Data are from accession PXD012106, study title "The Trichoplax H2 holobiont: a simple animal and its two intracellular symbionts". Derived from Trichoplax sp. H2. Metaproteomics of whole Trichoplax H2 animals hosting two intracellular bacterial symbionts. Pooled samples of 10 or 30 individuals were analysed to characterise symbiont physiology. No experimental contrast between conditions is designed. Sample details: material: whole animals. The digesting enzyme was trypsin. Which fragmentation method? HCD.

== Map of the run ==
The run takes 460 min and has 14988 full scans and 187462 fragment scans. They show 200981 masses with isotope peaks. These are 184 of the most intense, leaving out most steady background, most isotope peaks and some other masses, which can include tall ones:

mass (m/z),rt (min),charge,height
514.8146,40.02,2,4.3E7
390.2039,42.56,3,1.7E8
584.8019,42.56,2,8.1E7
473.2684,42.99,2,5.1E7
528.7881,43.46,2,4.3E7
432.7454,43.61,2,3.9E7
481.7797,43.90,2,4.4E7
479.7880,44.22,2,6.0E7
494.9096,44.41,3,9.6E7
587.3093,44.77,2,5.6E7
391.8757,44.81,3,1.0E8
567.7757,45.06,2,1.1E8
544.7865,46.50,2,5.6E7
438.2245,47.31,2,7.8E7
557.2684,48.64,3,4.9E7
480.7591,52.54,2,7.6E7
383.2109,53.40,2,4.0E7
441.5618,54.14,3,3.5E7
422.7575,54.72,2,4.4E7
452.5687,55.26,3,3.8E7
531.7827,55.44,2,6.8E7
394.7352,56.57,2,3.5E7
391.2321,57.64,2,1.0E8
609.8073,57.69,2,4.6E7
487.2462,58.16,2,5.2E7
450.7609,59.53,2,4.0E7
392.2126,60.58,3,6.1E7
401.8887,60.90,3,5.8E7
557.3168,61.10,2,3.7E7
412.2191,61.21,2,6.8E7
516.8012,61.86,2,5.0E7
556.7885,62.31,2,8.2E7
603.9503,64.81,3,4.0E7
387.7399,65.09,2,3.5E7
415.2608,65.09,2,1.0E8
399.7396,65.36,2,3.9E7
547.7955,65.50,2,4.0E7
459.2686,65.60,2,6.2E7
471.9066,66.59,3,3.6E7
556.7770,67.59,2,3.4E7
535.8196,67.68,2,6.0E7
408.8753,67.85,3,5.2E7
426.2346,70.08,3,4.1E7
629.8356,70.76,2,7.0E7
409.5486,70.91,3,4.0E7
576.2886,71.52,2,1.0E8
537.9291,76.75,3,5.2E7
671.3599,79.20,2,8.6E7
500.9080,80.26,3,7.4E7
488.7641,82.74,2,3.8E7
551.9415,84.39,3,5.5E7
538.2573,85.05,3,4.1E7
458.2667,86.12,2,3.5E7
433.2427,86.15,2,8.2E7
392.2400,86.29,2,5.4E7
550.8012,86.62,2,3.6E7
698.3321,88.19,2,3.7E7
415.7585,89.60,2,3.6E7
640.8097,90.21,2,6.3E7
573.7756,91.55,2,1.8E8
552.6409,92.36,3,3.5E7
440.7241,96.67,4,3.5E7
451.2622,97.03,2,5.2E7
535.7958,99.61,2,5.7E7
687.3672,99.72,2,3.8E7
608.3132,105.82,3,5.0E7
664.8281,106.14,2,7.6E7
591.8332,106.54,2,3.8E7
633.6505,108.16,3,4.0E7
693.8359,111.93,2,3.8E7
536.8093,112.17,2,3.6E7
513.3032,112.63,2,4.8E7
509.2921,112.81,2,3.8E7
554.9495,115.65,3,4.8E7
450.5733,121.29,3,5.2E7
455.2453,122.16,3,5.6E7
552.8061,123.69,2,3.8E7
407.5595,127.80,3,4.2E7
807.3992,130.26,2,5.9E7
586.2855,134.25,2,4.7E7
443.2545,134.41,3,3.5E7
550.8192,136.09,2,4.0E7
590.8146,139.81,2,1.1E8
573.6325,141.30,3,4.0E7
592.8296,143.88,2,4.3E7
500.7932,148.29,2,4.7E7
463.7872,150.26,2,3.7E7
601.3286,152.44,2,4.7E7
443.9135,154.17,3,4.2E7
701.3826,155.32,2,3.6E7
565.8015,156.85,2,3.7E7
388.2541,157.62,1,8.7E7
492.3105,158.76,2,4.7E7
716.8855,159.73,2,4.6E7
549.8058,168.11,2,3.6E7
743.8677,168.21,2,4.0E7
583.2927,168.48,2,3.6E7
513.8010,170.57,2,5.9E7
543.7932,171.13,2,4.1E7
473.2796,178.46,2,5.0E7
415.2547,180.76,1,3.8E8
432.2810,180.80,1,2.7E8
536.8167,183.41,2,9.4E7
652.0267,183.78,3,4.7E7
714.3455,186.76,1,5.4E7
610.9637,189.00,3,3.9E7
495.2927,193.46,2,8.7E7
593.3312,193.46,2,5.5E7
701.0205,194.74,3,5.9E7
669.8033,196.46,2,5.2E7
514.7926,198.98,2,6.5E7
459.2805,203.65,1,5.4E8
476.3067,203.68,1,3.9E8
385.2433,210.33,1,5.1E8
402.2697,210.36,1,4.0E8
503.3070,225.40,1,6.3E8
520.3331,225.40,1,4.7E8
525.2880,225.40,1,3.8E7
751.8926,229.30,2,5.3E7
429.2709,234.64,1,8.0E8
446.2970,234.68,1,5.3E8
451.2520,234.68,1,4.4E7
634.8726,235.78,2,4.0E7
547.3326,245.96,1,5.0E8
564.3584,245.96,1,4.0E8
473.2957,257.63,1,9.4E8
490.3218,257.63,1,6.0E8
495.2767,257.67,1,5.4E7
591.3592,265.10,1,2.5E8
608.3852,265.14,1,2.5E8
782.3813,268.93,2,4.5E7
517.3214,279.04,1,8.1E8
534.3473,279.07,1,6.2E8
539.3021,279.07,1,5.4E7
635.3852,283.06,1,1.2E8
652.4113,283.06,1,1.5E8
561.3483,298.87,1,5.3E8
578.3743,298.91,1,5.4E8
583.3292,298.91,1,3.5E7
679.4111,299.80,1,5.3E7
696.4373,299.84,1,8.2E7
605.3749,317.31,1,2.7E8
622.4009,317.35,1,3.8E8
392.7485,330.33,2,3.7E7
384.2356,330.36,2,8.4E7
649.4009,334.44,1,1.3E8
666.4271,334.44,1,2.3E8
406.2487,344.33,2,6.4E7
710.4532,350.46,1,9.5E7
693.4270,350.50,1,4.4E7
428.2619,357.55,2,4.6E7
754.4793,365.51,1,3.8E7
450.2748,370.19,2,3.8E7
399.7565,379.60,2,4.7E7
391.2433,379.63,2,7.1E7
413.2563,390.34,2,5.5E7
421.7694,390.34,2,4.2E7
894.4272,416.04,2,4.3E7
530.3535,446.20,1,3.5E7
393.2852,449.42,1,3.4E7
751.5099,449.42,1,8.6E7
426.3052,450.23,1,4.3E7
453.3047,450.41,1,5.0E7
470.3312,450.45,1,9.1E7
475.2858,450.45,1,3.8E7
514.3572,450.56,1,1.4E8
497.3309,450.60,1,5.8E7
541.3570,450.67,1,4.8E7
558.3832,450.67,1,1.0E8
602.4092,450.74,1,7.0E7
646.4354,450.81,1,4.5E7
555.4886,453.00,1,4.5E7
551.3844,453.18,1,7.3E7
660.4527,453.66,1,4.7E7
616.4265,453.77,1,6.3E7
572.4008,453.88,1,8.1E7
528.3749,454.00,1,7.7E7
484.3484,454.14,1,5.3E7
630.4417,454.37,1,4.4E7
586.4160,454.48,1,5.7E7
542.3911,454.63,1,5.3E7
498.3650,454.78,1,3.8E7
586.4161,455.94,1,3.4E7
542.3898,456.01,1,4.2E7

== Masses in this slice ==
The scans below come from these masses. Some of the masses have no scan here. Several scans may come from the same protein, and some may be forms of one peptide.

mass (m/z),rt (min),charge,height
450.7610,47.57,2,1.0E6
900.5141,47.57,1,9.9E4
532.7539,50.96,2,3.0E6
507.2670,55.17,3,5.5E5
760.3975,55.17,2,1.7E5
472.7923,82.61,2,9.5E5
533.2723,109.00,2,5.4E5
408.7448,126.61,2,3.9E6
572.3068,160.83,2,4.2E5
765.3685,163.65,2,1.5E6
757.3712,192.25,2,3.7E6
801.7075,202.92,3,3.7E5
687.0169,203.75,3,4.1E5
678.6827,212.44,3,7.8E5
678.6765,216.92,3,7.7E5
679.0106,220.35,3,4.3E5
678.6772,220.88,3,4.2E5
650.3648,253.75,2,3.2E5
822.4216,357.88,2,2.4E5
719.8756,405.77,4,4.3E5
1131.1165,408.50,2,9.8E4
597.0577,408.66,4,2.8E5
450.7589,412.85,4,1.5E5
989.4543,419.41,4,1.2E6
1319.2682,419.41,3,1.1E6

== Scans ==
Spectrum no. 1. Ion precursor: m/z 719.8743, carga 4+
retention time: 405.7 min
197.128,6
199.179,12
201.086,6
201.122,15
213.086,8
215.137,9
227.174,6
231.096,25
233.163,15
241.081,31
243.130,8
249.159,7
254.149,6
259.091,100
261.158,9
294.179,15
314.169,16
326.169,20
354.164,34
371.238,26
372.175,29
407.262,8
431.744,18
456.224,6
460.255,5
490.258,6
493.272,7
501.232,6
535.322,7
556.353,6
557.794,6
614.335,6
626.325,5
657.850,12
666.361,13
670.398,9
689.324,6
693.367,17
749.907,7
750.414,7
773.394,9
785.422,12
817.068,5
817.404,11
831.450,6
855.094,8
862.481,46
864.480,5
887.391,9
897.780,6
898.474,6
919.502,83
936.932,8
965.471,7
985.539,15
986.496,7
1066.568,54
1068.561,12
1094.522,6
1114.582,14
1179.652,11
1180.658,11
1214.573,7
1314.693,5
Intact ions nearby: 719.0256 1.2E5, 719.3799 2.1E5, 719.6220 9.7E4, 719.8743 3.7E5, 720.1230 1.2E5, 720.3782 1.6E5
Fragment ions:
  314.17 b3
  371.24 y3
  493.27 y9 2+
  556.35 y5
  557.79 y10 2+
  614.34 y11 2+
  657.85 y12 2+
  670.40 y6
  689.32 b11 2+
  693.37 y13 2+
  749.91 y14 2+
  750.41 y14 2+ M+1
  773.39 y20 3+
  785.42 y7
  817.07 y21 3+
  817.40 y21 3+ M+1
  831.45 y15 2+
  897.78 y23 3+
  985.54 y9
  1094.52 b19-H2O 2+
  1114.58 y10
  1214.57 b10
  1314.69 y12
Sequence: LAELMERDQQYLASLESLDNGKPVR at M+1
Confidence: almost certain, 99%
Protein: Aldehyde dehydrogenase domain-containing protein (TRIADDRAFT_37388, B3RSM9, Trichoplax adhaerens)

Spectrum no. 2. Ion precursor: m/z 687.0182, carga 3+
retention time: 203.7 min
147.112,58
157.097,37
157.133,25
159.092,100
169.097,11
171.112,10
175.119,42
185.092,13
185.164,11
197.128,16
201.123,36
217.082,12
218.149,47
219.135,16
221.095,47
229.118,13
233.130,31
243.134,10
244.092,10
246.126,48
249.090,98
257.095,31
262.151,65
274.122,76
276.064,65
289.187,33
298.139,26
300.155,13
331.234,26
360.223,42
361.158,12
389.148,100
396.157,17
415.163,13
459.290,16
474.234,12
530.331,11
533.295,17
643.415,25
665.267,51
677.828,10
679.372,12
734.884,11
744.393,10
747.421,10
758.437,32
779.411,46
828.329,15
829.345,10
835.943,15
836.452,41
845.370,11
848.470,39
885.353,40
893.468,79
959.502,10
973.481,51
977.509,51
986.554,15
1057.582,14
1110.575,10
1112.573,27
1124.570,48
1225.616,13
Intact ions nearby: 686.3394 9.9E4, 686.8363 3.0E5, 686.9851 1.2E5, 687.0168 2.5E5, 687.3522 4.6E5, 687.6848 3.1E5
Fragment ions:
  147.11 y1
  201.12 y2-NH3
  218.15 y2
  246.13 a2
  274.12 b2
  289.19 y3
  300.16 internal DIA
  360.22 y4
  361.16 a3
  389.15 b3
  459.29 y5
  530.33 y6
  643.42 y7
  679.37 y14 2+
  734.88 y15-H2O 2+
  758.44 y8
  779.41 y16 2+
  835.94 y17 2+
  893.47 y18 2+
  973.48 y19 2+
  986.55 y10
  1057.58 y11
Sequence: IC(cam)DIAEGDKADIDLAVAAAK
Confidence: almost certain, 99%
Protein: Aldehyde dehydrogenase domain-containing protein (TRIADDRAFT_37388, B3RSM9, Trichoplax adhaerens)

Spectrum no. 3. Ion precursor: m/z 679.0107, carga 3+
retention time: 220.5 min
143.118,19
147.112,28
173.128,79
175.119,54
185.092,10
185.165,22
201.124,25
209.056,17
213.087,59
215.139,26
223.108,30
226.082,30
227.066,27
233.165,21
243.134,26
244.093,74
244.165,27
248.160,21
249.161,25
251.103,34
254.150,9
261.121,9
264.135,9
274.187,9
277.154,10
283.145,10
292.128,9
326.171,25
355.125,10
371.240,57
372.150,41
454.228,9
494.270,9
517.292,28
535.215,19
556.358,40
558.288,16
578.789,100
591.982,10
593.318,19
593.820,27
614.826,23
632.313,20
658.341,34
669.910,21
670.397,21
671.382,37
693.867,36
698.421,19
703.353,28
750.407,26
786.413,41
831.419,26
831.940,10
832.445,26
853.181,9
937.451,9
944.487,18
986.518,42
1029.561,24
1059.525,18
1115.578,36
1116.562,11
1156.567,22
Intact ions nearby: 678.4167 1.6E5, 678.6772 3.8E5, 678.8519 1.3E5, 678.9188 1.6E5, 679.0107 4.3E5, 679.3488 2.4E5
Fragment ions:
  175.12 y1
  226.08 b2-H2O
  227.07 b2-NH3
  244.09 b2
  274.19 y2
  355.13 b3-NH3
  371.24 y3
  372.15 b3
  535.22 b4
  556.36 y5
  558.29 y10 2+
  614.83 y11 2+
  658.34 y12 2+
  671.38 y6
  693.87 y13 2+
  750.41 y14 2+
  786.41 y7
  831.94 y15 2+
  832.45 y15 2+ M+1
  986.52 y9
  1115.58 y10
Sequence: DQQYLASLESLDN(deam)GKPVR at M+1
Confidence: highly likely, 90%
Protein: Aldehyde dehydrogenase domain-containing protein (TRIADDRAFT_37388, B3RSM9, Trichoplax adhaerens)

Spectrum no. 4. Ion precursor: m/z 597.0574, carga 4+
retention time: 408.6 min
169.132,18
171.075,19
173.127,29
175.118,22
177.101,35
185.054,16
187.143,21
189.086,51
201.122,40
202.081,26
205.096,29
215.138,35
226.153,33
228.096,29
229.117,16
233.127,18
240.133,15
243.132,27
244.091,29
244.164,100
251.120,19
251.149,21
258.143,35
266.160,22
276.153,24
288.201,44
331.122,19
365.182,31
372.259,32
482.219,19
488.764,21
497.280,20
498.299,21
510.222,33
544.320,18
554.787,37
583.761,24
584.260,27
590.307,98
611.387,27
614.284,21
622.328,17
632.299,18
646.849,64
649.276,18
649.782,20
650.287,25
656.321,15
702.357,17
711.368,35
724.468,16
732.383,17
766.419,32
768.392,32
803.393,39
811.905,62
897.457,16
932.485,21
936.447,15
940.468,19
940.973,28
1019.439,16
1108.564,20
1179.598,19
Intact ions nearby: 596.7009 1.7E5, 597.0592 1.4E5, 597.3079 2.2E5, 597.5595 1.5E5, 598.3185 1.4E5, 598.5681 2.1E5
Fragment ions:
  171.08 b2-H2O
  173.13 internal LS-CO
  177.10 internal GF-CO
  189.09 b2
  201.12 internal LS
  202.08 internal SN
  205.10 internal GF
  215.14 internal EL-CO
  226.15 y2-H2O
  228.10 b3-H2O
  229.12 internal VE
  240.13 internal LSG-H2O
  243.13 internal EL
  244.09 internal NE
  244.16 y2
  258.14 internal LSG
  266.16 internal HK
  331.12 internal SNE
  372.26 y3
  488.76 y8-NH3 2+
  497.28 y8 2+
  554.79 y9 2+
  590.31 y10 2+
  632.30 b7-H2O
  646.85 y11 2+
  702.36 y12-H2O 2+
  711.37 y12 2+
  766.42 y6
  768.39 y13 2+
  803.39 y14-NH3 2+
  811.91 y14 2+
  940.47 y17 2+
  940.97 y17 2+ M+1
  1108.56 y9
  1179.60 y10
Sequence: STGFLSGLSNELADQVEQHKPK
Confidence: almost certain, 99%
Protein: Kinesin motor domain-containing protein (TRIADDRAFT_50560, B3S201, Trichoplax adhaerens)

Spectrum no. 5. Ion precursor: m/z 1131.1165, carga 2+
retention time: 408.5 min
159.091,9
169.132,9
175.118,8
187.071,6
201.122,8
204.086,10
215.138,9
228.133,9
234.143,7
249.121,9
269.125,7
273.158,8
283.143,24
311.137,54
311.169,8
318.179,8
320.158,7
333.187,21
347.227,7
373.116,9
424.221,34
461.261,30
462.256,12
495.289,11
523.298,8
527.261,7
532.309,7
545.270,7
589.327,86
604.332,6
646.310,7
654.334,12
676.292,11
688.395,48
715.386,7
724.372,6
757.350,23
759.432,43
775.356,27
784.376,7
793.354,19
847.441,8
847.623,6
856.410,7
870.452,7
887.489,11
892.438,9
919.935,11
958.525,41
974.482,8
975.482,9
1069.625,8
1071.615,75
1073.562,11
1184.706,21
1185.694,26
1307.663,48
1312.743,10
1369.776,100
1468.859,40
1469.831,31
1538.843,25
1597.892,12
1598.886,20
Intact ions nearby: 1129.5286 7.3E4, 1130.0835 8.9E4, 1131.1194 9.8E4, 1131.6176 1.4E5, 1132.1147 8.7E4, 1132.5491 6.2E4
Fragment ions:
  228.13 internal NL
  249.12 internal FT
  318.18 b3
  320.16 internal AFT
  532.31 y5
  545.27 b6-H2O
  589.33 y6
  646.31 b7-H2O
  688.40 y7
  759.43 y8
  775.36 b8-H2O
  870.45 y9-NH3
  887.49 y9
  892.44 b9
  958.53 y10
  1071.62 y11
  1184.71 y12
  1312.74 y13
  1369.78 y14
  1468.86 y15
  1597.89 y16
  1598.89 y16 M+1
Sequence: VAFTGSTEVGQIIAQAVGASNLK
Confidence: highly likely, 90%
Protein: Aldehyde dehydrogenase domain-containing protein (TRIADDRAFT_37388, B3RSM9, Trichoplax adhaerens)

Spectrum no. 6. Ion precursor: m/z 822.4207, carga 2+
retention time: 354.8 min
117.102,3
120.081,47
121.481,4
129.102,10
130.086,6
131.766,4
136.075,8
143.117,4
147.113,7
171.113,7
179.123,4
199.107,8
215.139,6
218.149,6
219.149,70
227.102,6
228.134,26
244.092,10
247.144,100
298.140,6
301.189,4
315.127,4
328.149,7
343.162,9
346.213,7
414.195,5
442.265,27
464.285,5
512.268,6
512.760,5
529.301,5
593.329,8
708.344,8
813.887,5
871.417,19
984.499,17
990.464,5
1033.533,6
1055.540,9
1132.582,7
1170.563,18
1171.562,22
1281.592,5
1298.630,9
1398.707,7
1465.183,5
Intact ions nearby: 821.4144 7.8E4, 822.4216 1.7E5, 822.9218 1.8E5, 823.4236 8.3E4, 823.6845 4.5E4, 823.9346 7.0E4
Fragment ions:
  120.08 imm. F
  129.10 y1-H2O
  130.09 y1-NH3
  136.08 imm. Y
  143.12 internal VA-CO
  147.11 y1
  171.11 internal VA
  218.15 y2
  219.15 a2
  228.13 internal VQ
  244.09 internal QD
  247.14 b2
  315.13 internal QDA
  343.16 internal VQD
  346.21 b3
  414.20 internal VQDA
  464.29 y4
  593.33 y5
  871.42 y7
  984.50 y8
  1055.54 y9
  1170.56 y10
  1171.56 y10 M+1
  1281.59 y11-NH3
  1298.63 y11
Sequence: VFVQDAIYDEFVAK
Confidence: almost certain, 99%
Protein: Aldehyde dehydrogenase domain-containing protein (TRIADDRAFT_37388, B3RSM9, Trichoplax adhaerens)

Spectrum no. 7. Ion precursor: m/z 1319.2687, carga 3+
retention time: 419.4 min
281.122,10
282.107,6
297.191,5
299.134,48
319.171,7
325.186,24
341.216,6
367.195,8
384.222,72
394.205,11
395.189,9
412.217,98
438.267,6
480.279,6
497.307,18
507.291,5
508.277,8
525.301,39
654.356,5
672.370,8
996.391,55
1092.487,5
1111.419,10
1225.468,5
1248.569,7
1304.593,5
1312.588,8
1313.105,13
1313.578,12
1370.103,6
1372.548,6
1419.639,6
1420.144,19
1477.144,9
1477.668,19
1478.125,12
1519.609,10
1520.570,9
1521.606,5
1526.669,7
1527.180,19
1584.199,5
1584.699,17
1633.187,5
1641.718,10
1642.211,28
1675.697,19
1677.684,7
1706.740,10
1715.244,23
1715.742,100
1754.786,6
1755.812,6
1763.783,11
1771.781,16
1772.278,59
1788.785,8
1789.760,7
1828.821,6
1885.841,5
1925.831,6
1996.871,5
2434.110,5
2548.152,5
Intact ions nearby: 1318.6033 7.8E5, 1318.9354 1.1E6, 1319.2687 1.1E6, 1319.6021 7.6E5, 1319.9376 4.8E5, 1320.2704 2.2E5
Fragment ions:
  281.12 b3-H2O
  282.11 b3-NH3
  299.13 b3
  319.17 y3
  325.19 internal PNI
  341.22 internal NII
  384.22 a4
  394.21 b4-H2O
  395.19 b4-NH3
  412.22 b4
  438.27 internal PNII
  497.31 a5
  507.29 b5-H2O
  508.28 b5-NH3
  525.30 b5
  654.36 b6-H2O
  672.37 b6
  996.39 y9
  1111.42 y10
  1225.47 y11
  1312.59 y23 2+
  1313.58 b12-NH3
  1370.10 y24 2+
  1372.55 y12
  1419.64 y25 2+
  1420.14 y25 2+ M+1
  1477.14 y26 2+
  1519.61 y13
  1526.67 y27 2+
  1527.18 y27 2+ M+1
  1584.20 y28 2+
  1584.70 y28 2+ M+1
  1633.19 y29-NH3 2+
  1641.72 y29 2+
  1642.21 y29 2+ M+1
  1675.70 y15
  1706.74 y30-NH3 2+
  1715.24 y30 2+
  1715.74 y30 2+ M+1
  1754.79 b16-NH3
  1771.78 y31 2+
  1772.28 y31 2+ M+1
  1788.79 y16
  1925.83 y17
  1996.87 y18
Sequence: SPNIIFDDVDVDEALQWAHLGVFFNN(deam)GQC(cam)C(cam)TAGSR at M+2
Confidence: highly likely, 90%
Protein: Aldehyde dehydrogenase domain-containing protein (TRIADDRAFT_37388, B3RSM9, Trichoplax adhaerens)

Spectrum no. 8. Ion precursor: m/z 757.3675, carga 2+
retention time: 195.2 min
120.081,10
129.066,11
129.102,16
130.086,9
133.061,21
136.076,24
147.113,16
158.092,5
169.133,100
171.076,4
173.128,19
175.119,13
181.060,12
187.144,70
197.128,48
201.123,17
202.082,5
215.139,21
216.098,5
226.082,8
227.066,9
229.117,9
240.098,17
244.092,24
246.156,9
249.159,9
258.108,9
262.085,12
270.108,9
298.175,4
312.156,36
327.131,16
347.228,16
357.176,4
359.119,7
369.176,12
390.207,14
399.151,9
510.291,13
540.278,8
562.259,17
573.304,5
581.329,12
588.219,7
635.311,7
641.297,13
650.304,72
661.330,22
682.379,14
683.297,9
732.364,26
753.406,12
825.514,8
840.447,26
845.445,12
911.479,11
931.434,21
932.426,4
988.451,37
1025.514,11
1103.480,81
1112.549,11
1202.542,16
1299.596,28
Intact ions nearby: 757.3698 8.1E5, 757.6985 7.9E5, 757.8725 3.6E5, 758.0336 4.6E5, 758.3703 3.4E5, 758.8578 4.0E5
Fragment ions:
  136.08 imm. Y
  158.09 y1-NH3
  175.12 y1
  187.14 a2
  197.13 b2-H2O
  215.14 b2
  270.11 internal DGP
  312.16 internal PVD
  369.18 internal PVDG
  540.28 y4
  641.30 y11-H2O 2+
  650.30 y11 2+
  931.43 y7
  988.45 y8
  1103.48 y9
  1202.54 y10
  1299.60 y11
Sequence: TIPVDGPYMTYTR
Confidence: highly likely, 90%
Protein: Aldehyde dehydrogenase domain-containing protein (TRIADDRAFT_37388, B3RSM9, Trichoplax adhaerens)

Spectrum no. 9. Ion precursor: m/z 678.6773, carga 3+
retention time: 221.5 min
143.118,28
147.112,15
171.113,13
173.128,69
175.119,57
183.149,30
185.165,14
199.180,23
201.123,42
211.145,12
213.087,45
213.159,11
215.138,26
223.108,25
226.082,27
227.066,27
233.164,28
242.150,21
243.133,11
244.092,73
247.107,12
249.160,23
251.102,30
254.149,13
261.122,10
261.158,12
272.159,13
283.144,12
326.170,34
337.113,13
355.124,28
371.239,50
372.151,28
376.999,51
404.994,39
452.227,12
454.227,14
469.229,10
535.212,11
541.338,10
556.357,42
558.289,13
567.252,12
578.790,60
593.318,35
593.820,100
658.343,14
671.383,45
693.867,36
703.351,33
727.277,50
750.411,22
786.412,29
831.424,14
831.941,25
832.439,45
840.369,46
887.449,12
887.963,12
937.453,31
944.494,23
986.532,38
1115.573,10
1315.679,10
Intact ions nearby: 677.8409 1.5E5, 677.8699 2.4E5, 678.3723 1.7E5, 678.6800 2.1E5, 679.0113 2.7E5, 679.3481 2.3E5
Fragment ions:
  175.12 y1
  226.08 b2-H2O
  227.07 b2-NH3
  244.09 b2
  254.15 internal LAS-H2O
  272.16 internal LAS
  355.12 b3-NH3
  371.24 y3
  372.15 b3
  535.21 b4
  556.36 y5
  558.29 y10 2+
  658.34 y12 2+
  671.38 y6
  693.87 y13 2+
  750.41 y14 2+
  786.41 y7
  831.94 y15 2+
  832.44 y15 2+ M+1
  887.45 y16-NH3 2+
  986.53 y9
  1115.57 y10
  1315.68 y12
Sequence: DQQYLASLESLDN(deam)GKPVR
Confidence: almost certain, 99%
Protein: Aldehyde dehydrogenase domain-containing protein (TRIADDRAFT_37388, B3RSM9, Trichoplax adhaerens)

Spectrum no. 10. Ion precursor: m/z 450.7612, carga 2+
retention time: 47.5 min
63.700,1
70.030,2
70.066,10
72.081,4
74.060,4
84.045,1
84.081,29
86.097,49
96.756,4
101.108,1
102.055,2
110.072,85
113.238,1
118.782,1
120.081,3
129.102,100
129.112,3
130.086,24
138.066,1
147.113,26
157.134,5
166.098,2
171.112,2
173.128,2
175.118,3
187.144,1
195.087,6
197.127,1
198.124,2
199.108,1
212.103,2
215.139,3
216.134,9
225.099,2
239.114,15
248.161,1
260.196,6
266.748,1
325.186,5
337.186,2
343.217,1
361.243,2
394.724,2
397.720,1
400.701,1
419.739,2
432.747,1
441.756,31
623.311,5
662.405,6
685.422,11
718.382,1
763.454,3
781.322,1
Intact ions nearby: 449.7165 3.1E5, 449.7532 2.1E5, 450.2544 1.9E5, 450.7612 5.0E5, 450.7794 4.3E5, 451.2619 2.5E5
Fragment ions:
  74.06 imm. T
  84.08 imm. K-NH3
  86.10 imm. L/I
  101.11 imm. K
  110.07 imm. H
  129.10 y1-H2O
  130.09 y1-NH3
  147.11 y1
  187.14 internal TL-CO
  197.13 internal TL-H2O
  215.14 internal TL
  239.11 b2
  260.20 y2
  361.24 y3
  441.76 parent-H2O 2+
  623.31 b6-H2O
  662.41 y6
  763.45 y7
Sequence: HTLSTTLK
Confidence: almost certain, 98%
Protein: Lysosomal Pro-X carboxypeptidase (TRIADDRAFT_19181, B3RLS2, Trichoplax adhaerens)

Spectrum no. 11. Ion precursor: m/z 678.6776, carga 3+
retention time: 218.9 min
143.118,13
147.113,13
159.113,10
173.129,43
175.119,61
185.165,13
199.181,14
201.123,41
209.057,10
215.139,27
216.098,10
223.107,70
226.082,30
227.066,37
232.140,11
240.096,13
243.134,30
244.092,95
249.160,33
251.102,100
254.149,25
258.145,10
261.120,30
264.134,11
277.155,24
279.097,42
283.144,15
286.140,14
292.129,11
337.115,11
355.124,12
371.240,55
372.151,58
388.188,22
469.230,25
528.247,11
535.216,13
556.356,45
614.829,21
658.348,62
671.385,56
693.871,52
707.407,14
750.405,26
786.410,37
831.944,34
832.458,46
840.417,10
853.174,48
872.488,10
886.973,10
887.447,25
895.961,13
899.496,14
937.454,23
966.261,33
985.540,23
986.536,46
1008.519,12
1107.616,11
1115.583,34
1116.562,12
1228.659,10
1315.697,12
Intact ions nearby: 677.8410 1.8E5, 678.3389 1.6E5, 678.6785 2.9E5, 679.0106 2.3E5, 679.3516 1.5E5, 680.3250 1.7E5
The same precursor as scan 9, but 3 min earlier. Shared peaks include that scan's y7, y9, y10, y12, y12 2+, y13 2+, y14 2+ and y15 2+.
Fragment ions:
  173.13 internal SL-CO
  175.12 y1
  201.12 internal SL
  215.14 internal LE-CO
  216.10 a2
  226.08 b2-H2O
  227.07 b2-NH3
  243.13 internal LE
  244.09 b2
  249.16 internal YL-CO
  264.13 internal QY-CO
  277.16 internal YL
  292.13 internal QY
  355.12 b3-NH3
  371.24 y3
  372.15 b3
  535.22 b4
  556.36 y5
  614.83 y11 2+
  658.35 y12 2+
  671.39 y6
  693.87 y13 2+
  750.41 y14 2+
  786.41 y7
  831.94 y15 2+
  886.97 y16-H2O 2+
  887.45 y16-NH3 2+
  895.96 y16 2+
  899.50 y8
  986.54 y9
  1115.58 y10
  1228.66 y11
  1315.70 y12
Sequence: DQQYLASLESLDN(deam)GKPVR
Confidence: almost certain, 99%
Protein: Aldehyde dehydrogenase domain-containing protein (TRIADDRAFT_37388, B3RSM9, Trichoplax adhaerens)

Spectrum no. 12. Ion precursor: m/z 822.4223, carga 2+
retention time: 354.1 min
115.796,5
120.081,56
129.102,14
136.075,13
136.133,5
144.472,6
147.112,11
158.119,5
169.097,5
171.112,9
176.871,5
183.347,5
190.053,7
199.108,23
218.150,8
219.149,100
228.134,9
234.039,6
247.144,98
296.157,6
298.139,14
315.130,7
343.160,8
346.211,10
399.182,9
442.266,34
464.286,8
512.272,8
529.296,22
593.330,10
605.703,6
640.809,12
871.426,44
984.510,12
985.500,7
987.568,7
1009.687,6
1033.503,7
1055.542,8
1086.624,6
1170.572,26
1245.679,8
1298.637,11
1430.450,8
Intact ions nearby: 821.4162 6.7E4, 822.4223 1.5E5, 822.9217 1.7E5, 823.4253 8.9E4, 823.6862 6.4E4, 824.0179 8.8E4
Same precursor as scan 6. The peaks in common include that scan's y2, y4, y5, y7, y8, y9, y10 and y11.
Fragment ions:
  120.08 imm. F
  129.10 y1-H2O
  136.08 imm. Y
  147.11 y1
  171.11 internal VA
  218.15 y2
  219.15 a2
  228.13 internal VQ
  247.14 b2
  315.13 internal QDA
  343.16 internal VQD
  346.21 b3
  464.29 y4
  593.33 y5
  640.81 y11-H2O 2+
  871.43 y7
  984.51 y8
  1033.50 b9-H2O
  1055.54 y9
  1170.57 y10
  1298.64 y11
Sequence: VFVQDAIYDEFVAK
Confidence: almost certain, 99%
Protein: Aldehyde dehydrogenase domain-containing protein (TRIADDRAFT_37388, B3RSM9, Trichoplax adhaerens)

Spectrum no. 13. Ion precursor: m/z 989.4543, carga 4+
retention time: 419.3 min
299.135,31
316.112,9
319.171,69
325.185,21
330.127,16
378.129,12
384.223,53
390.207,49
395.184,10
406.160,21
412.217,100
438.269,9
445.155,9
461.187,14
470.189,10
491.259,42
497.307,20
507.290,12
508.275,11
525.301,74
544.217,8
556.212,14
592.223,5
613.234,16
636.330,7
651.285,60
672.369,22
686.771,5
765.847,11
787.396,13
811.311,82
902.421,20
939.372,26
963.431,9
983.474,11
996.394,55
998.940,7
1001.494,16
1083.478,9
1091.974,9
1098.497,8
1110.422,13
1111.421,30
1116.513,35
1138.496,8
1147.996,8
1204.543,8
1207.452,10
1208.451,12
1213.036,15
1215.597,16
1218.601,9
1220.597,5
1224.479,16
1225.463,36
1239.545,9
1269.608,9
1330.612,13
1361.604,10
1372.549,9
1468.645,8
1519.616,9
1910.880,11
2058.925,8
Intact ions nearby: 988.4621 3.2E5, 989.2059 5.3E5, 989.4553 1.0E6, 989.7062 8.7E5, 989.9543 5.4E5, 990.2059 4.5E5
Fragment ions:
  299.14 b3
  316.11 internal DEA
  319.17 y3
  325.19 internal PNI
  330.13 internal DDV
  378.13 internal FDD
  384.22 a4
  390.21 y4
  395.18 internal WAH
  406.16 y7 2+
  412.22 b4
  438.27 internal PNII
  445.16 internal DDVD
  461.19 y8-H2O 2+
  470.19 y8 2+
  491.26 y5
  497.31 a5
  507.29 b5-H2O
  508.28 b5-NH3
  525.30 b5
  556.21 y10 2+
  613.23 y11 2+
  651.29 y6
  672.37 b6
  686.77 y12 2+
  787.40 b7
  811.31 y7
  902.42 b8
  939.37 y8
  983.47 b9-H2O
  996.39 y9
  998.94 y18 2+
  1001.49 b9
  1091.97 y19 2+
  1098.50 b10-H2O
  1111.42 y10
  1116.51 b10
  1207.45 y11-H2O
  1208.45 y11-H2O M+1
  1215.60 b11
  1225.46 y11
  1239.55 y22-NH3 2+
  1330.61 b12
  1468.65 y26-NH3 2+
  1519.62 y13
Sequence: SPNIIFDDVDVDEALQWAHLGVFFNN(deam)GQC(cam)C(cam)TAGSR at M+1
Confidence: highly likely, 90%
Protein: Aldehyde dehydrogenase domain-containing protein (TRIADDRAFT_37388, B3RSM9, Trichoplax adhaerens)

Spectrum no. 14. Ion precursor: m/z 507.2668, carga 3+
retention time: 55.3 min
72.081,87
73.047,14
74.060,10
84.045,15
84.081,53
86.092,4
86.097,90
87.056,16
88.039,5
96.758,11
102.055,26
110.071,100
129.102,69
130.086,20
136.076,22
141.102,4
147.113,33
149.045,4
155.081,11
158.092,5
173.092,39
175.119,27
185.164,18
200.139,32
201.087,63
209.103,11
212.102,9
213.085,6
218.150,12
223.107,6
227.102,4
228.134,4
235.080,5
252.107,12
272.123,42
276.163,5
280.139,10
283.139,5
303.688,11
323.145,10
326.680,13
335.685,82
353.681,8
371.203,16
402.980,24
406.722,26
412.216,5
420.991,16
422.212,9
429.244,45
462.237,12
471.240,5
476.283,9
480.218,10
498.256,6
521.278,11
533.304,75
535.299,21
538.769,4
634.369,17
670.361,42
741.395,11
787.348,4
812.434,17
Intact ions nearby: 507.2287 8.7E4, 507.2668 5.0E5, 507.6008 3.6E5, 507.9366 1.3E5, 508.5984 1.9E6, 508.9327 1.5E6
Fragment ions:
  72.08 imm. V
  74.06 y1 2+
  84.05 imm. E-H2O
  84.08 imm. K-NH3
  86.10 imm. L/I
  87.06 imm. N
  88.04 imm. D
  102.06 imm. E
  110.07 imm. H
  129.10 y1-H2O
  130.09 y1-NH3
  147.11 y1
  185.16 a2
  200.14 y2-H2O
  218.15 y2
  283.14 internal PNA
  323.15 internal NHA
  412.22 y4-NH3
  422.21 internal VNHA
  429.24 y4
  535.30 b5
  634.37 b6
  787.35 y7
Sequence: IVNHAVVNEDPNAK
Confidence: highly likely, 90%
Protein: Kinesin motor domain-containing protein (TRIADDRAFT_50560, B3S201, Trichoplax adhaerens)

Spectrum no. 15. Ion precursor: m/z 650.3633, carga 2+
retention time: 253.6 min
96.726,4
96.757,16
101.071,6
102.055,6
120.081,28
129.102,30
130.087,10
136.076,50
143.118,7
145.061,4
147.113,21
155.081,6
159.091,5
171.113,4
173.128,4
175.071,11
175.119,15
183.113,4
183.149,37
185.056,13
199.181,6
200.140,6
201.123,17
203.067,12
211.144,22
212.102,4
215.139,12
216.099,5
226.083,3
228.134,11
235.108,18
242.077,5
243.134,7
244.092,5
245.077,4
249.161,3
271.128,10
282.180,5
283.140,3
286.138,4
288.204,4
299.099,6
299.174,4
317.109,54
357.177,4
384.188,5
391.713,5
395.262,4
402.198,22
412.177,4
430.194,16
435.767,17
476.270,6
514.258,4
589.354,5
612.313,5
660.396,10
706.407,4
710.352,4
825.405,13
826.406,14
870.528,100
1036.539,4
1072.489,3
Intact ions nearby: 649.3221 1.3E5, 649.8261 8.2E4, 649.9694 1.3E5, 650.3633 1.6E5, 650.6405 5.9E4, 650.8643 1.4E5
Fragment ions:
  102.06 imm. E
  129.10 y1-H2O
  130.09 y1-NH3
  147.11 y1
  175.07 a2
  185.06 b2-H2O
  203.07 b2
  228.13 internal GGL
  242.08 b3-H2O
  282.18 internal PLA
  299.10 b4-H2O
  317.11 b4
  395.26 internal LPLA
  402.20 a5
  412.18 b5-H2O
  430.19 b5
  435.77 y8 2+
  476.27 y4
  589.35 y5
  660.40 y6
  870.53 y8
Sequence: DSGGLPLAIESIK
Confidence: almost certain, 99%
Protein: Kinesin motor domain-containing protein (TRIADDRAFT_50560, B3S201, Trichoplax adhaerens)

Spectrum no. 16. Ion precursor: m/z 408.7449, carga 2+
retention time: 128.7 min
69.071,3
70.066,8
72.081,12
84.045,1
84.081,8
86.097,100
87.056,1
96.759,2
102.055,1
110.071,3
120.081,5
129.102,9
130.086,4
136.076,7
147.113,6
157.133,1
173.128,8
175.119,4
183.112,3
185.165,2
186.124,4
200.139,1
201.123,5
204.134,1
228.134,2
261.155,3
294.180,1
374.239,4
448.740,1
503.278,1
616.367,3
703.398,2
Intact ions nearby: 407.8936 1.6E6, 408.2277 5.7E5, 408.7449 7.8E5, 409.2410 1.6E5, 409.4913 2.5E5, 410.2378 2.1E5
Fragment ions:
  84.05 imm. E-H2O
  84.08 imm. K-NH3
  86.10 imm. L/I
  102.06 imm. E
  129.10 y1-H2O
  130.09 y1-NH3
  147.11 y1
  173.13 a2
  183.11 b2-H2O
  186.12 y2-H2O
  201.12 b2
  204.13 y2
  228.13 internal LGG
  261.16 y3
  374.24 y4
  503.28 y5
  616.37 y6
  703.40 y7
Sequence: ISLELGGK
Confidence: highly likely, 90%
Alternatives: VTLELGGK [less likely, 5%]
The fragments do not clearly separate these candidates.
Protein: Aldehyde dehydrogenase domain-containing protein (TRIADDRAFT_37388, B3RSM9, Trichoplax adhaerens)

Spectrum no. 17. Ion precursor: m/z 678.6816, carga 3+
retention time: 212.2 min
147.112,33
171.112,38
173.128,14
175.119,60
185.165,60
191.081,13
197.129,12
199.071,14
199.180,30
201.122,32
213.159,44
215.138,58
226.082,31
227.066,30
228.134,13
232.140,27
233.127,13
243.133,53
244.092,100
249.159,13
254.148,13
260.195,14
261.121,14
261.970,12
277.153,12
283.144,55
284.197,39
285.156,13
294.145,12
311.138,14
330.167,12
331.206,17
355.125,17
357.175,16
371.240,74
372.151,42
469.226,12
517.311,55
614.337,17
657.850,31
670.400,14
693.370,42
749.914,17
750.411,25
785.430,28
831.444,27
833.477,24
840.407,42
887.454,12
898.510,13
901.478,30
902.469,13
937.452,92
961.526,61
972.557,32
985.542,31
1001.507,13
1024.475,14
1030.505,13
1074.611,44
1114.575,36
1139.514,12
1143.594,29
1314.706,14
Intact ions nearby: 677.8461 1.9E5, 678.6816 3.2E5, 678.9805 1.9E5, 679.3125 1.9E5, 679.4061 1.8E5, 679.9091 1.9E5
Fragment ions:
  175.12 y1
  226.08 b2-H2O
  227.07 b2-NH3
  244.09 b2
  330.17 internal SLE
  355.13 b3-NH3
  371.24 y3
  372.15 b3
  614.34 y11 2+
  657.85 y12 2+
  670.40 y6
  693.37 y13 2+
  749.91 y14 2+
  750.41 y14 2+ M+1
  785.43 y7
  831.44 y15 2+
  898.51 y8
  985.54 y9
  1114.58 y10
  1314.71 y12
Sequence: DQQYLASLESLDNGKPVR at M+1
Confidence: almost certain, 99%
Protein: Aldehyde dehydrogenase domain-containing protein (TRIADDRAFT_37388, B3RSM9, Trichoplax adhaerens)

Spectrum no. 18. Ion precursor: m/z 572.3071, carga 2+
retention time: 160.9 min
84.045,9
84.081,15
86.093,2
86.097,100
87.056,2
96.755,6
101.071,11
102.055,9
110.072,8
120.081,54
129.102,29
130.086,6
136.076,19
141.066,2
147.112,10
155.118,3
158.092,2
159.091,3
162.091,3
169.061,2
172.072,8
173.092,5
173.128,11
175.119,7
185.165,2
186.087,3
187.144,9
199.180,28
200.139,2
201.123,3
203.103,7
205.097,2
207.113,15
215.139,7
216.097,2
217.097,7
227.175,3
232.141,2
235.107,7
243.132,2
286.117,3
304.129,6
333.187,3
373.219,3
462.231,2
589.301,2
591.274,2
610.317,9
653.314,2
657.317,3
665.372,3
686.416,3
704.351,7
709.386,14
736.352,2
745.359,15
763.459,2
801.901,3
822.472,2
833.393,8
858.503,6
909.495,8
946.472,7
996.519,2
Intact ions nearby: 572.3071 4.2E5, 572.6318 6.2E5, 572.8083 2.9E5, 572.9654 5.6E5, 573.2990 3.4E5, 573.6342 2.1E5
Fragment ions:
  84.08 imm. K-NH3
  86.10 imm. L/I
  87.06 imm. N
  120.08 imm. F
  129.10 y1-H2O
  130.09 y1-NH3
  147.11 y1
  173.13 internal SI-CO
  201.12 internal SI
  207.11 a2
  216.10 internal TN
  217.10 b2-H2O
  235.11 b2
  304.13 b3-H2O
  610.32 y5
  709.39 y6
  822.47 y7
  833.39 b8-NH3
  909.50 y8
  996.52 y9
Sequence: FSSIVTNTFK
Confidence: almost certain, 99%
Protein: Lysosomal Pro-X carboxypeptidase (TRIADDRAFT_19181, B3RLS2, Trichoplax adhaerens)
Likely co-fragmented peptide: ILGQDDKIELEETGR (3+, m/z 572.63): y1 175.12, b2 227.18, y2 232.14, y3 333.19, y4 462.23, y5 591.27, y6 704.35

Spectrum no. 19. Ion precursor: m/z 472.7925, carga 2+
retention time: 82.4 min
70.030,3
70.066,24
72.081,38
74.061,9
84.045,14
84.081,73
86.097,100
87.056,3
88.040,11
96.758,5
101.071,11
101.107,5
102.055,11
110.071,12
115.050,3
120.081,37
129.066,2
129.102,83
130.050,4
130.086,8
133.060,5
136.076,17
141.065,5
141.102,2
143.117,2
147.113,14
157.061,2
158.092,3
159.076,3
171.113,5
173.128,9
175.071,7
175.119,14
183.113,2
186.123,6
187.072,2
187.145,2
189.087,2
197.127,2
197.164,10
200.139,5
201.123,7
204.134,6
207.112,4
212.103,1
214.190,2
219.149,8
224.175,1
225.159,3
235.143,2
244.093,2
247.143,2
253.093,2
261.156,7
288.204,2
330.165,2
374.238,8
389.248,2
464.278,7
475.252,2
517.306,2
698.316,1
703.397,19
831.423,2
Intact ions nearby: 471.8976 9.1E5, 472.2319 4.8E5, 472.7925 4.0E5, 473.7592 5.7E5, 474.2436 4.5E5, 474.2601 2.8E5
Relative to scan 16, this peptide measures about 128.10 Da heavier. The peaks in common include that scan's y1, y2, y3, y4 and y7.
Fragment ions:
  84.05 imm. E-H2O
  84.08 imm. K-NH3
  86.10 imm. L/I
  101.11 a1
  102.06 imm. E
  129.10 y1-H2O
  130.09 y1-NH3
  147.11 y1
  186.12 y2-H2O
  204.13 y2
  214.19 a2
  224.18 b2-H2O
  225.16 b2-NH3
  261.16 y3
  330.17 internal SLE
  374.24 y4
  464.28 parent-NH3 2+
  703.40 y7
Sequence: KISLELGGK
Confidence: highly likely, 85%
Protein: Aldehyde dehydrogenase domain-containing protein (TRIADDRAFT_37388, B3RSM9, Trichoplax adhaerens)

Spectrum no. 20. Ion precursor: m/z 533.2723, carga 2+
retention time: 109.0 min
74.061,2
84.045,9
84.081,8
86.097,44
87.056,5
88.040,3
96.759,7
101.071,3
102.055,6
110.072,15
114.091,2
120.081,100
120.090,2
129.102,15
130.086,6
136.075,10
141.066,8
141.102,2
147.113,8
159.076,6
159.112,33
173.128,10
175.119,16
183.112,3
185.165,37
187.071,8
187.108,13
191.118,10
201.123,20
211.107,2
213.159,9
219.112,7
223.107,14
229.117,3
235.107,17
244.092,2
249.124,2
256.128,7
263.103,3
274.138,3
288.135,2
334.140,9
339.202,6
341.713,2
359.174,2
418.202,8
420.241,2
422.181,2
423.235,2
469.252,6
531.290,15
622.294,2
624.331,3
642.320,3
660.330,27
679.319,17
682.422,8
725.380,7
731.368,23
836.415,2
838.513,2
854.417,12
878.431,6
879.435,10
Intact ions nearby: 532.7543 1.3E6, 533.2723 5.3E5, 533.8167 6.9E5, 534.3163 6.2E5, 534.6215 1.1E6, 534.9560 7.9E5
Fragment ions:
  86.10 imm. L/I
  159.11 a2
  175.12 y1
  187.11 b2
  256.13 b3-H2O
  274.14 b3
  422.18 y3
  622.29 y5
  679.32 y6
  879.44 y8
Sequence: SVSLGSIC(cam)SR
Confidence: almost certain, 99%
Protein: Kinesin motor domain-containing protein (TRIADDRAFT_50560, B3S201, Trichoplax adhaerens)
Likely co-fragmented peptide: ADFAELNER (2+, m/z 532.75): b2 187.07, b3 334.14, y3 418.20, y4 531.29, y5 660.33, y6 731.37, y7 878.43

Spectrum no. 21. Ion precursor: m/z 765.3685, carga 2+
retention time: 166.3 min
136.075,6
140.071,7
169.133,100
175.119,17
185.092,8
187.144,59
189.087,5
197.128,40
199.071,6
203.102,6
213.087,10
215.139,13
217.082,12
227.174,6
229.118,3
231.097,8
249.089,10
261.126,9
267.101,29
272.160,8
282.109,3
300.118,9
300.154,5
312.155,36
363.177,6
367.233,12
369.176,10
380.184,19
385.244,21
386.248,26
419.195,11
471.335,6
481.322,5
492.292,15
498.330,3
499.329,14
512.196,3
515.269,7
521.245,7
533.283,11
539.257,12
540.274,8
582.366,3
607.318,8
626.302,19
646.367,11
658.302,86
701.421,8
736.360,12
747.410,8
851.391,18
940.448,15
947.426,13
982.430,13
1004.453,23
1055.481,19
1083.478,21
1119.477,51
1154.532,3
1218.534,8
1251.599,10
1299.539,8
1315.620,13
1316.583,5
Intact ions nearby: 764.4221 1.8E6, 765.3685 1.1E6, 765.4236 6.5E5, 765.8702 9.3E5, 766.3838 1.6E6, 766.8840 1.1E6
Against scan 8, this peptide measures about 16.00 Da heavier. Shared peaks include that scan's b2, y1 and y4. Shifted by that mass, divided by the ion's charge: that scan's y7 to 947.43, y8 to 1004.45, y9 to 1119.48, y10 to 1218.53, y11 2+ to 658.30.
Fragment ions:
  136.08 imm. Y
  175.12 y1
  187.14 a2
  197.13 b2-H2O
  215.14 b2
  312.16 internal PVD
  369.18 internal PVDG
  540.27 y4
  626.30 y11-CH4SO 2+
  658.30 y11 2+
  940.45 y8-CH4SO
  947.43 y7
  1004.45 y8
  1055.48 y9-CH4SO
  1119.48 y9
  1218.53 y10
  1251.60 y11-CH4SO
Sequence: TIPVDGPYM(ox)TYTR
Confidence: almost certain, 99%
Protein: Aldehyde dehydrogenase domain-containing protein (TRIADDRAFT_37388, B3RSM9, Trichoplax adhaerens)
Likely co-fragmented peptide: ETSETMDEDGFLR (2+, m/z 765.32): b2 231.10, y4 492.29, y5 607.32, y6 736.36, y7 851.39, y8 982.43, y9 1083.48

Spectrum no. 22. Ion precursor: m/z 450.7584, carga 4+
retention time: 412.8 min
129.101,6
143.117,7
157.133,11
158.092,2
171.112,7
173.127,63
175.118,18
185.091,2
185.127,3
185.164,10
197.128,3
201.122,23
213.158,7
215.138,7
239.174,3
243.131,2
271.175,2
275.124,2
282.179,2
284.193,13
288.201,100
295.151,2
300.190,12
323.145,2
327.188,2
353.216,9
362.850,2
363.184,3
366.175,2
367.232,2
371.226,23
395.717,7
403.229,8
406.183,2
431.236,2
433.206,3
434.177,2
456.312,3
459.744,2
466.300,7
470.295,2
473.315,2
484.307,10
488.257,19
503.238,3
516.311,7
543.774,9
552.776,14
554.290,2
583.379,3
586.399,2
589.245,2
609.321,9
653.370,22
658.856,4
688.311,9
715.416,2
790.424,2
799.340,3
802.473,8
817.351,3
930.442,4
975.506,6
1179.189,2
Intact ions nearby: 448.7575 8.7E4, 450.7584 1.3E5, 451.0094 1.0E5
Fragment ions:
  143.12 internal VA-CO
  157.13 internal AI-CO
  158.09 y1-NH3
  171.11 internal VA
  173.13 a2
  175.12 y1
  185.13 internal AI
  185.16 internal LV-CO
  201.12 b2
  213.16 internal LV
  215.14 internal IE-CO
  243.13 internal IE
  271.18 y2-NH3
  275.12 internal HH
  282.18 b3-H2O
  284.19 internal LVA
  288.20 y2
  300.19 b3
  323.15 internal GGAH
  327.19 y5 2+
  353.22 b4-H2O
  366.18 internal HLD
  371.23 b4
  395.72 y6 2+
  403.23 y3
  431.24 y7 2+
  456.31 a5
  459.74 y8 2+
  466.30 b5-H2O
  484.31 b5
  488.26 y9 2+
  516.31 y4
  543.77 y10-H2O 2+
  552.78 y10 2+
  583.38 b6
  609.32 y11 2+
  653.37 y5
  658.86 y12 2+
  790.42 y6
  975.51 y9
Sequence: SLVAIVIEGGAHHLDLR
Confidence: almost certain, 99%
Protein: Lysosomal Pro-X carboxypeptidase (TRIADDRAFT_19181, B3RLS2, Trichoplax adhaerens)

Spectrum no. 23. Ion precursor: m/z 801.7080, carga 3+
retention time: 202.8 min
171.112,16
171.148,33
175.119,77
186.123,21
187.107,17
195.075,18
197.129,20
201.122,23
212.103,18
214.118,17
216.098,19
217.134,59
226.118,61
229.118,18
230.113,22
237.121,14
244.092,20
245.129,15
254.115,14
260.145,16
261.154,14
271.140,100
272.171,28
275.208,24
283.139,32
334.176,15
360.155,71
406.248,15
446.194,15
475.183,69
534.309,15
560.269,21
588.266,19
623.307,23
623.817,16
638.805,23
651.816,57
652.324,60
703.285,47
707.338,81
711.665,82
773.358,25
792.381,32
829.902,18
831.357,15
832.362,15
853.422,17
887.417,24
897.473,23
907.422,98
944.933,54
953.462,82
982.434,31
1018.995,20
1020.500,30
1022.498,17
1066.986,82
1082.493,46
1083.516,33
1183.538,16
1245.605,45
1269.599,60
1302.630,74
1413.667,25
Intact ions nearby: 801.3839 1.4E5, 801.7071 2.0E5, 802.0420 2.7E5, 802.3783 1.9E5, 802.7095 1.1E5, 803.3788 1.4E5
Fragment ions:
  254.12 b3-NH3
  271.14 b3
  275.21 y2
  283.14 internal QGP
  360.16 internal PFD
  406.25 y3
  475.18 internal PFDD
  534.31 y4
  588.27 internal PFDDI
  623.31 y10 2+
  651.82 y11 2+
  652.32 y11 2+ M+1
  707.34 y12-NH3 2+
  711.67 y18 3+
  773.36 y13 2+
  792.38 y6
  829.90 y14 2+
  887.42 y15 2+
  907.42 y7
  944.93 y16 2+
  1020.50 y8
  1066.99 y18 2+
  1245.61 y10
  1302.63 y11
  1413.67 y12-NH3
Sequence: VGNPFDDIDQGPQIDEEQMKK
Confidence: almost certain, 99%
Protein: Aldehyde dehydrogenase domain-containing protein (TRIADDRAFT_37388, B3RSM9, Trichoplax adhaerens)

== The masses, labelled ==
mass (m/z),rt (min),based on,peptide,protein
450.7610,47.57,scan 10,HTLSTTLK,Lysosomal Pro-X carboxypeptidase (B3RLS2)
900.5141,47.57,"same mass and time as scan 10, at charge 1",HTLSTTLK,Lysosomal Pro-X carboxypeptidase (B3RLS2)
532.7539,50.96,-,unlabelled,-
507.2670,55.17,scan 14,IVNHAVVNEDPNAK,Kinesin motor domain-containing protein (B3S201)
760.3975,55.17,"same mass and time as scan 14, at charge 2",IVNHAVVNEDPNAK,Kinesin motor domain-containing protein (B3S201)
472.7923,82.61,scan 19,KISLELGGK,Aldehyde dehydrogenase domain-containing protein (B3RSM9)
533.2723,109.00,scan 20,SVSLGSIC(cam)SR,Kinesin motor domain-containing protein (B3S201)
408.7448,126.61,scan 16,ISLELGGK,Aldehyde dehydrogenase domain-containing protein (B3RSM9)
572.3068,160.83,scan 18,FSSIVTNTFK,Lysosomal Pro-X carboxypeptidase (B3RLS2)
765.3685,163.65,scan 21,TIPVDGPYM(ox)TYTR,Aldehyde dehydrogenase domain-containing protein (B3RSM9)
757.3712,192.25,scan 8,TIPVDGPYMTYTR,Aldehyde dehydrogenase domain-containing protein (B3RSM9)
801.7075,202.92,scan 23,VGNPFDDIDQGPQIDEEQMKK,Aldehyde dehydrogenase domain-containing protein (B3RSM9)
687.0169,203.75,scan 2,IC(cam)DIAEGDKADIDLAVAAAK,Aldehyde dehydrogenase domain-containing protein (B3RSM9)
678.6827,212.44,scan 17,DQQYLASLESLDNGKPVR at M+1,Aldehyde dehydrogenase domain-containing protein (B3RSM9)
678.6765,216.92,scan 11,DQQYLASLESLDN(deam)GKPVR,Aldehyde dehydrogenase domain-containing protein (B3RSM9)
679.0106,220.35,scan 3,DQQYLASLESLDN(deam)GKPVR at M+1,Aldehyde dehydrogenase domain-containing protein (B3RSM9)
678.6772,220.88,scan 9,DQQYLASLESLDN(deam)GKPVR,Aldehyde dehydrogenase domain-containing protein (B3RSM9)
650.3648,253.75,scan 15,DSGGLPLAIESIK,Kinesin motor domain-containing protein (B3S201)
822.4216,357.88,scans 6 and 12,VFVQDAIYDEFVAK,Aldehyde dehydrogenase domain-containing protein (B3RSM9)
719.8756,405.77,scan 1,LAELMERDQQYLASLESLDNGKPVR at M+1,Aldehyde dehydrogenase domain-containing protein (B3RSM9)
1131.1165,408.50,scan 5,VAFTGSTEVGQIIAQAVGASNLK,Aldehyde dehydrogenase domain-containing protein (B3RSM9)
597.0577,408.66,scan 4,STGFLSGLSNELADQVEQHKPK,Kinesin motor domain-containing protein (B3S201)
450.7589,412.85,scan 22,SLVAIVIEGGAHHLDLR,Lysosomal Pro-X carboxypeptidase (B3RLS2)
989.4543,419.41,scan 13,SPNIIFDDVDVDEALQWAHLGVFFNN(deam)GQC(cam)C(cam)TAGSR at M+1,Aldehyde dehydrogenase domain-containing protein (B3RSM9)
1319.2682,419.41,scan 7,SPNIIFDDVDVDEALQWAHLGVFFNN(deam)GQC(cam)C(cam)TAGSR at M+2,Aldehyde dehydrogenase domain-containing protein (B3RSM9)

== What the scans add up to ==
- Scans 1, 2, 3, 5, 6, 7, 8, 9, 11, 12, 13, 16, 17, 19, 21 and 23: 10 peptides of Aldehyde dehydrogenase domain-containing protein (TRIADDRAFT_37388, B3RSM9, Trichoplax adhaerens). These scans cover residues 42-61, 85-109, 137-149, 235-315 and 325-345 of its 494 residues.
- Scans 4, 14, 15 and 20: 4 peptides of Kinesin motor domain-containing protein (TRIADDRAFT_50560, B3S201, Trichoplax adhaerens). These scans cover residues 354-367, 940-961 and 1025-1047 of its 1096 residues.
- Scans 10, 18 and 22: 3 peptides of Lysosomal Pro-X carboxypeptidase (TRIADDRAFT_19181, B3RLS2, Trichoplax adhaerens). These scans cover residues 189-198, 226-233 and 416-432 of its 463 residues.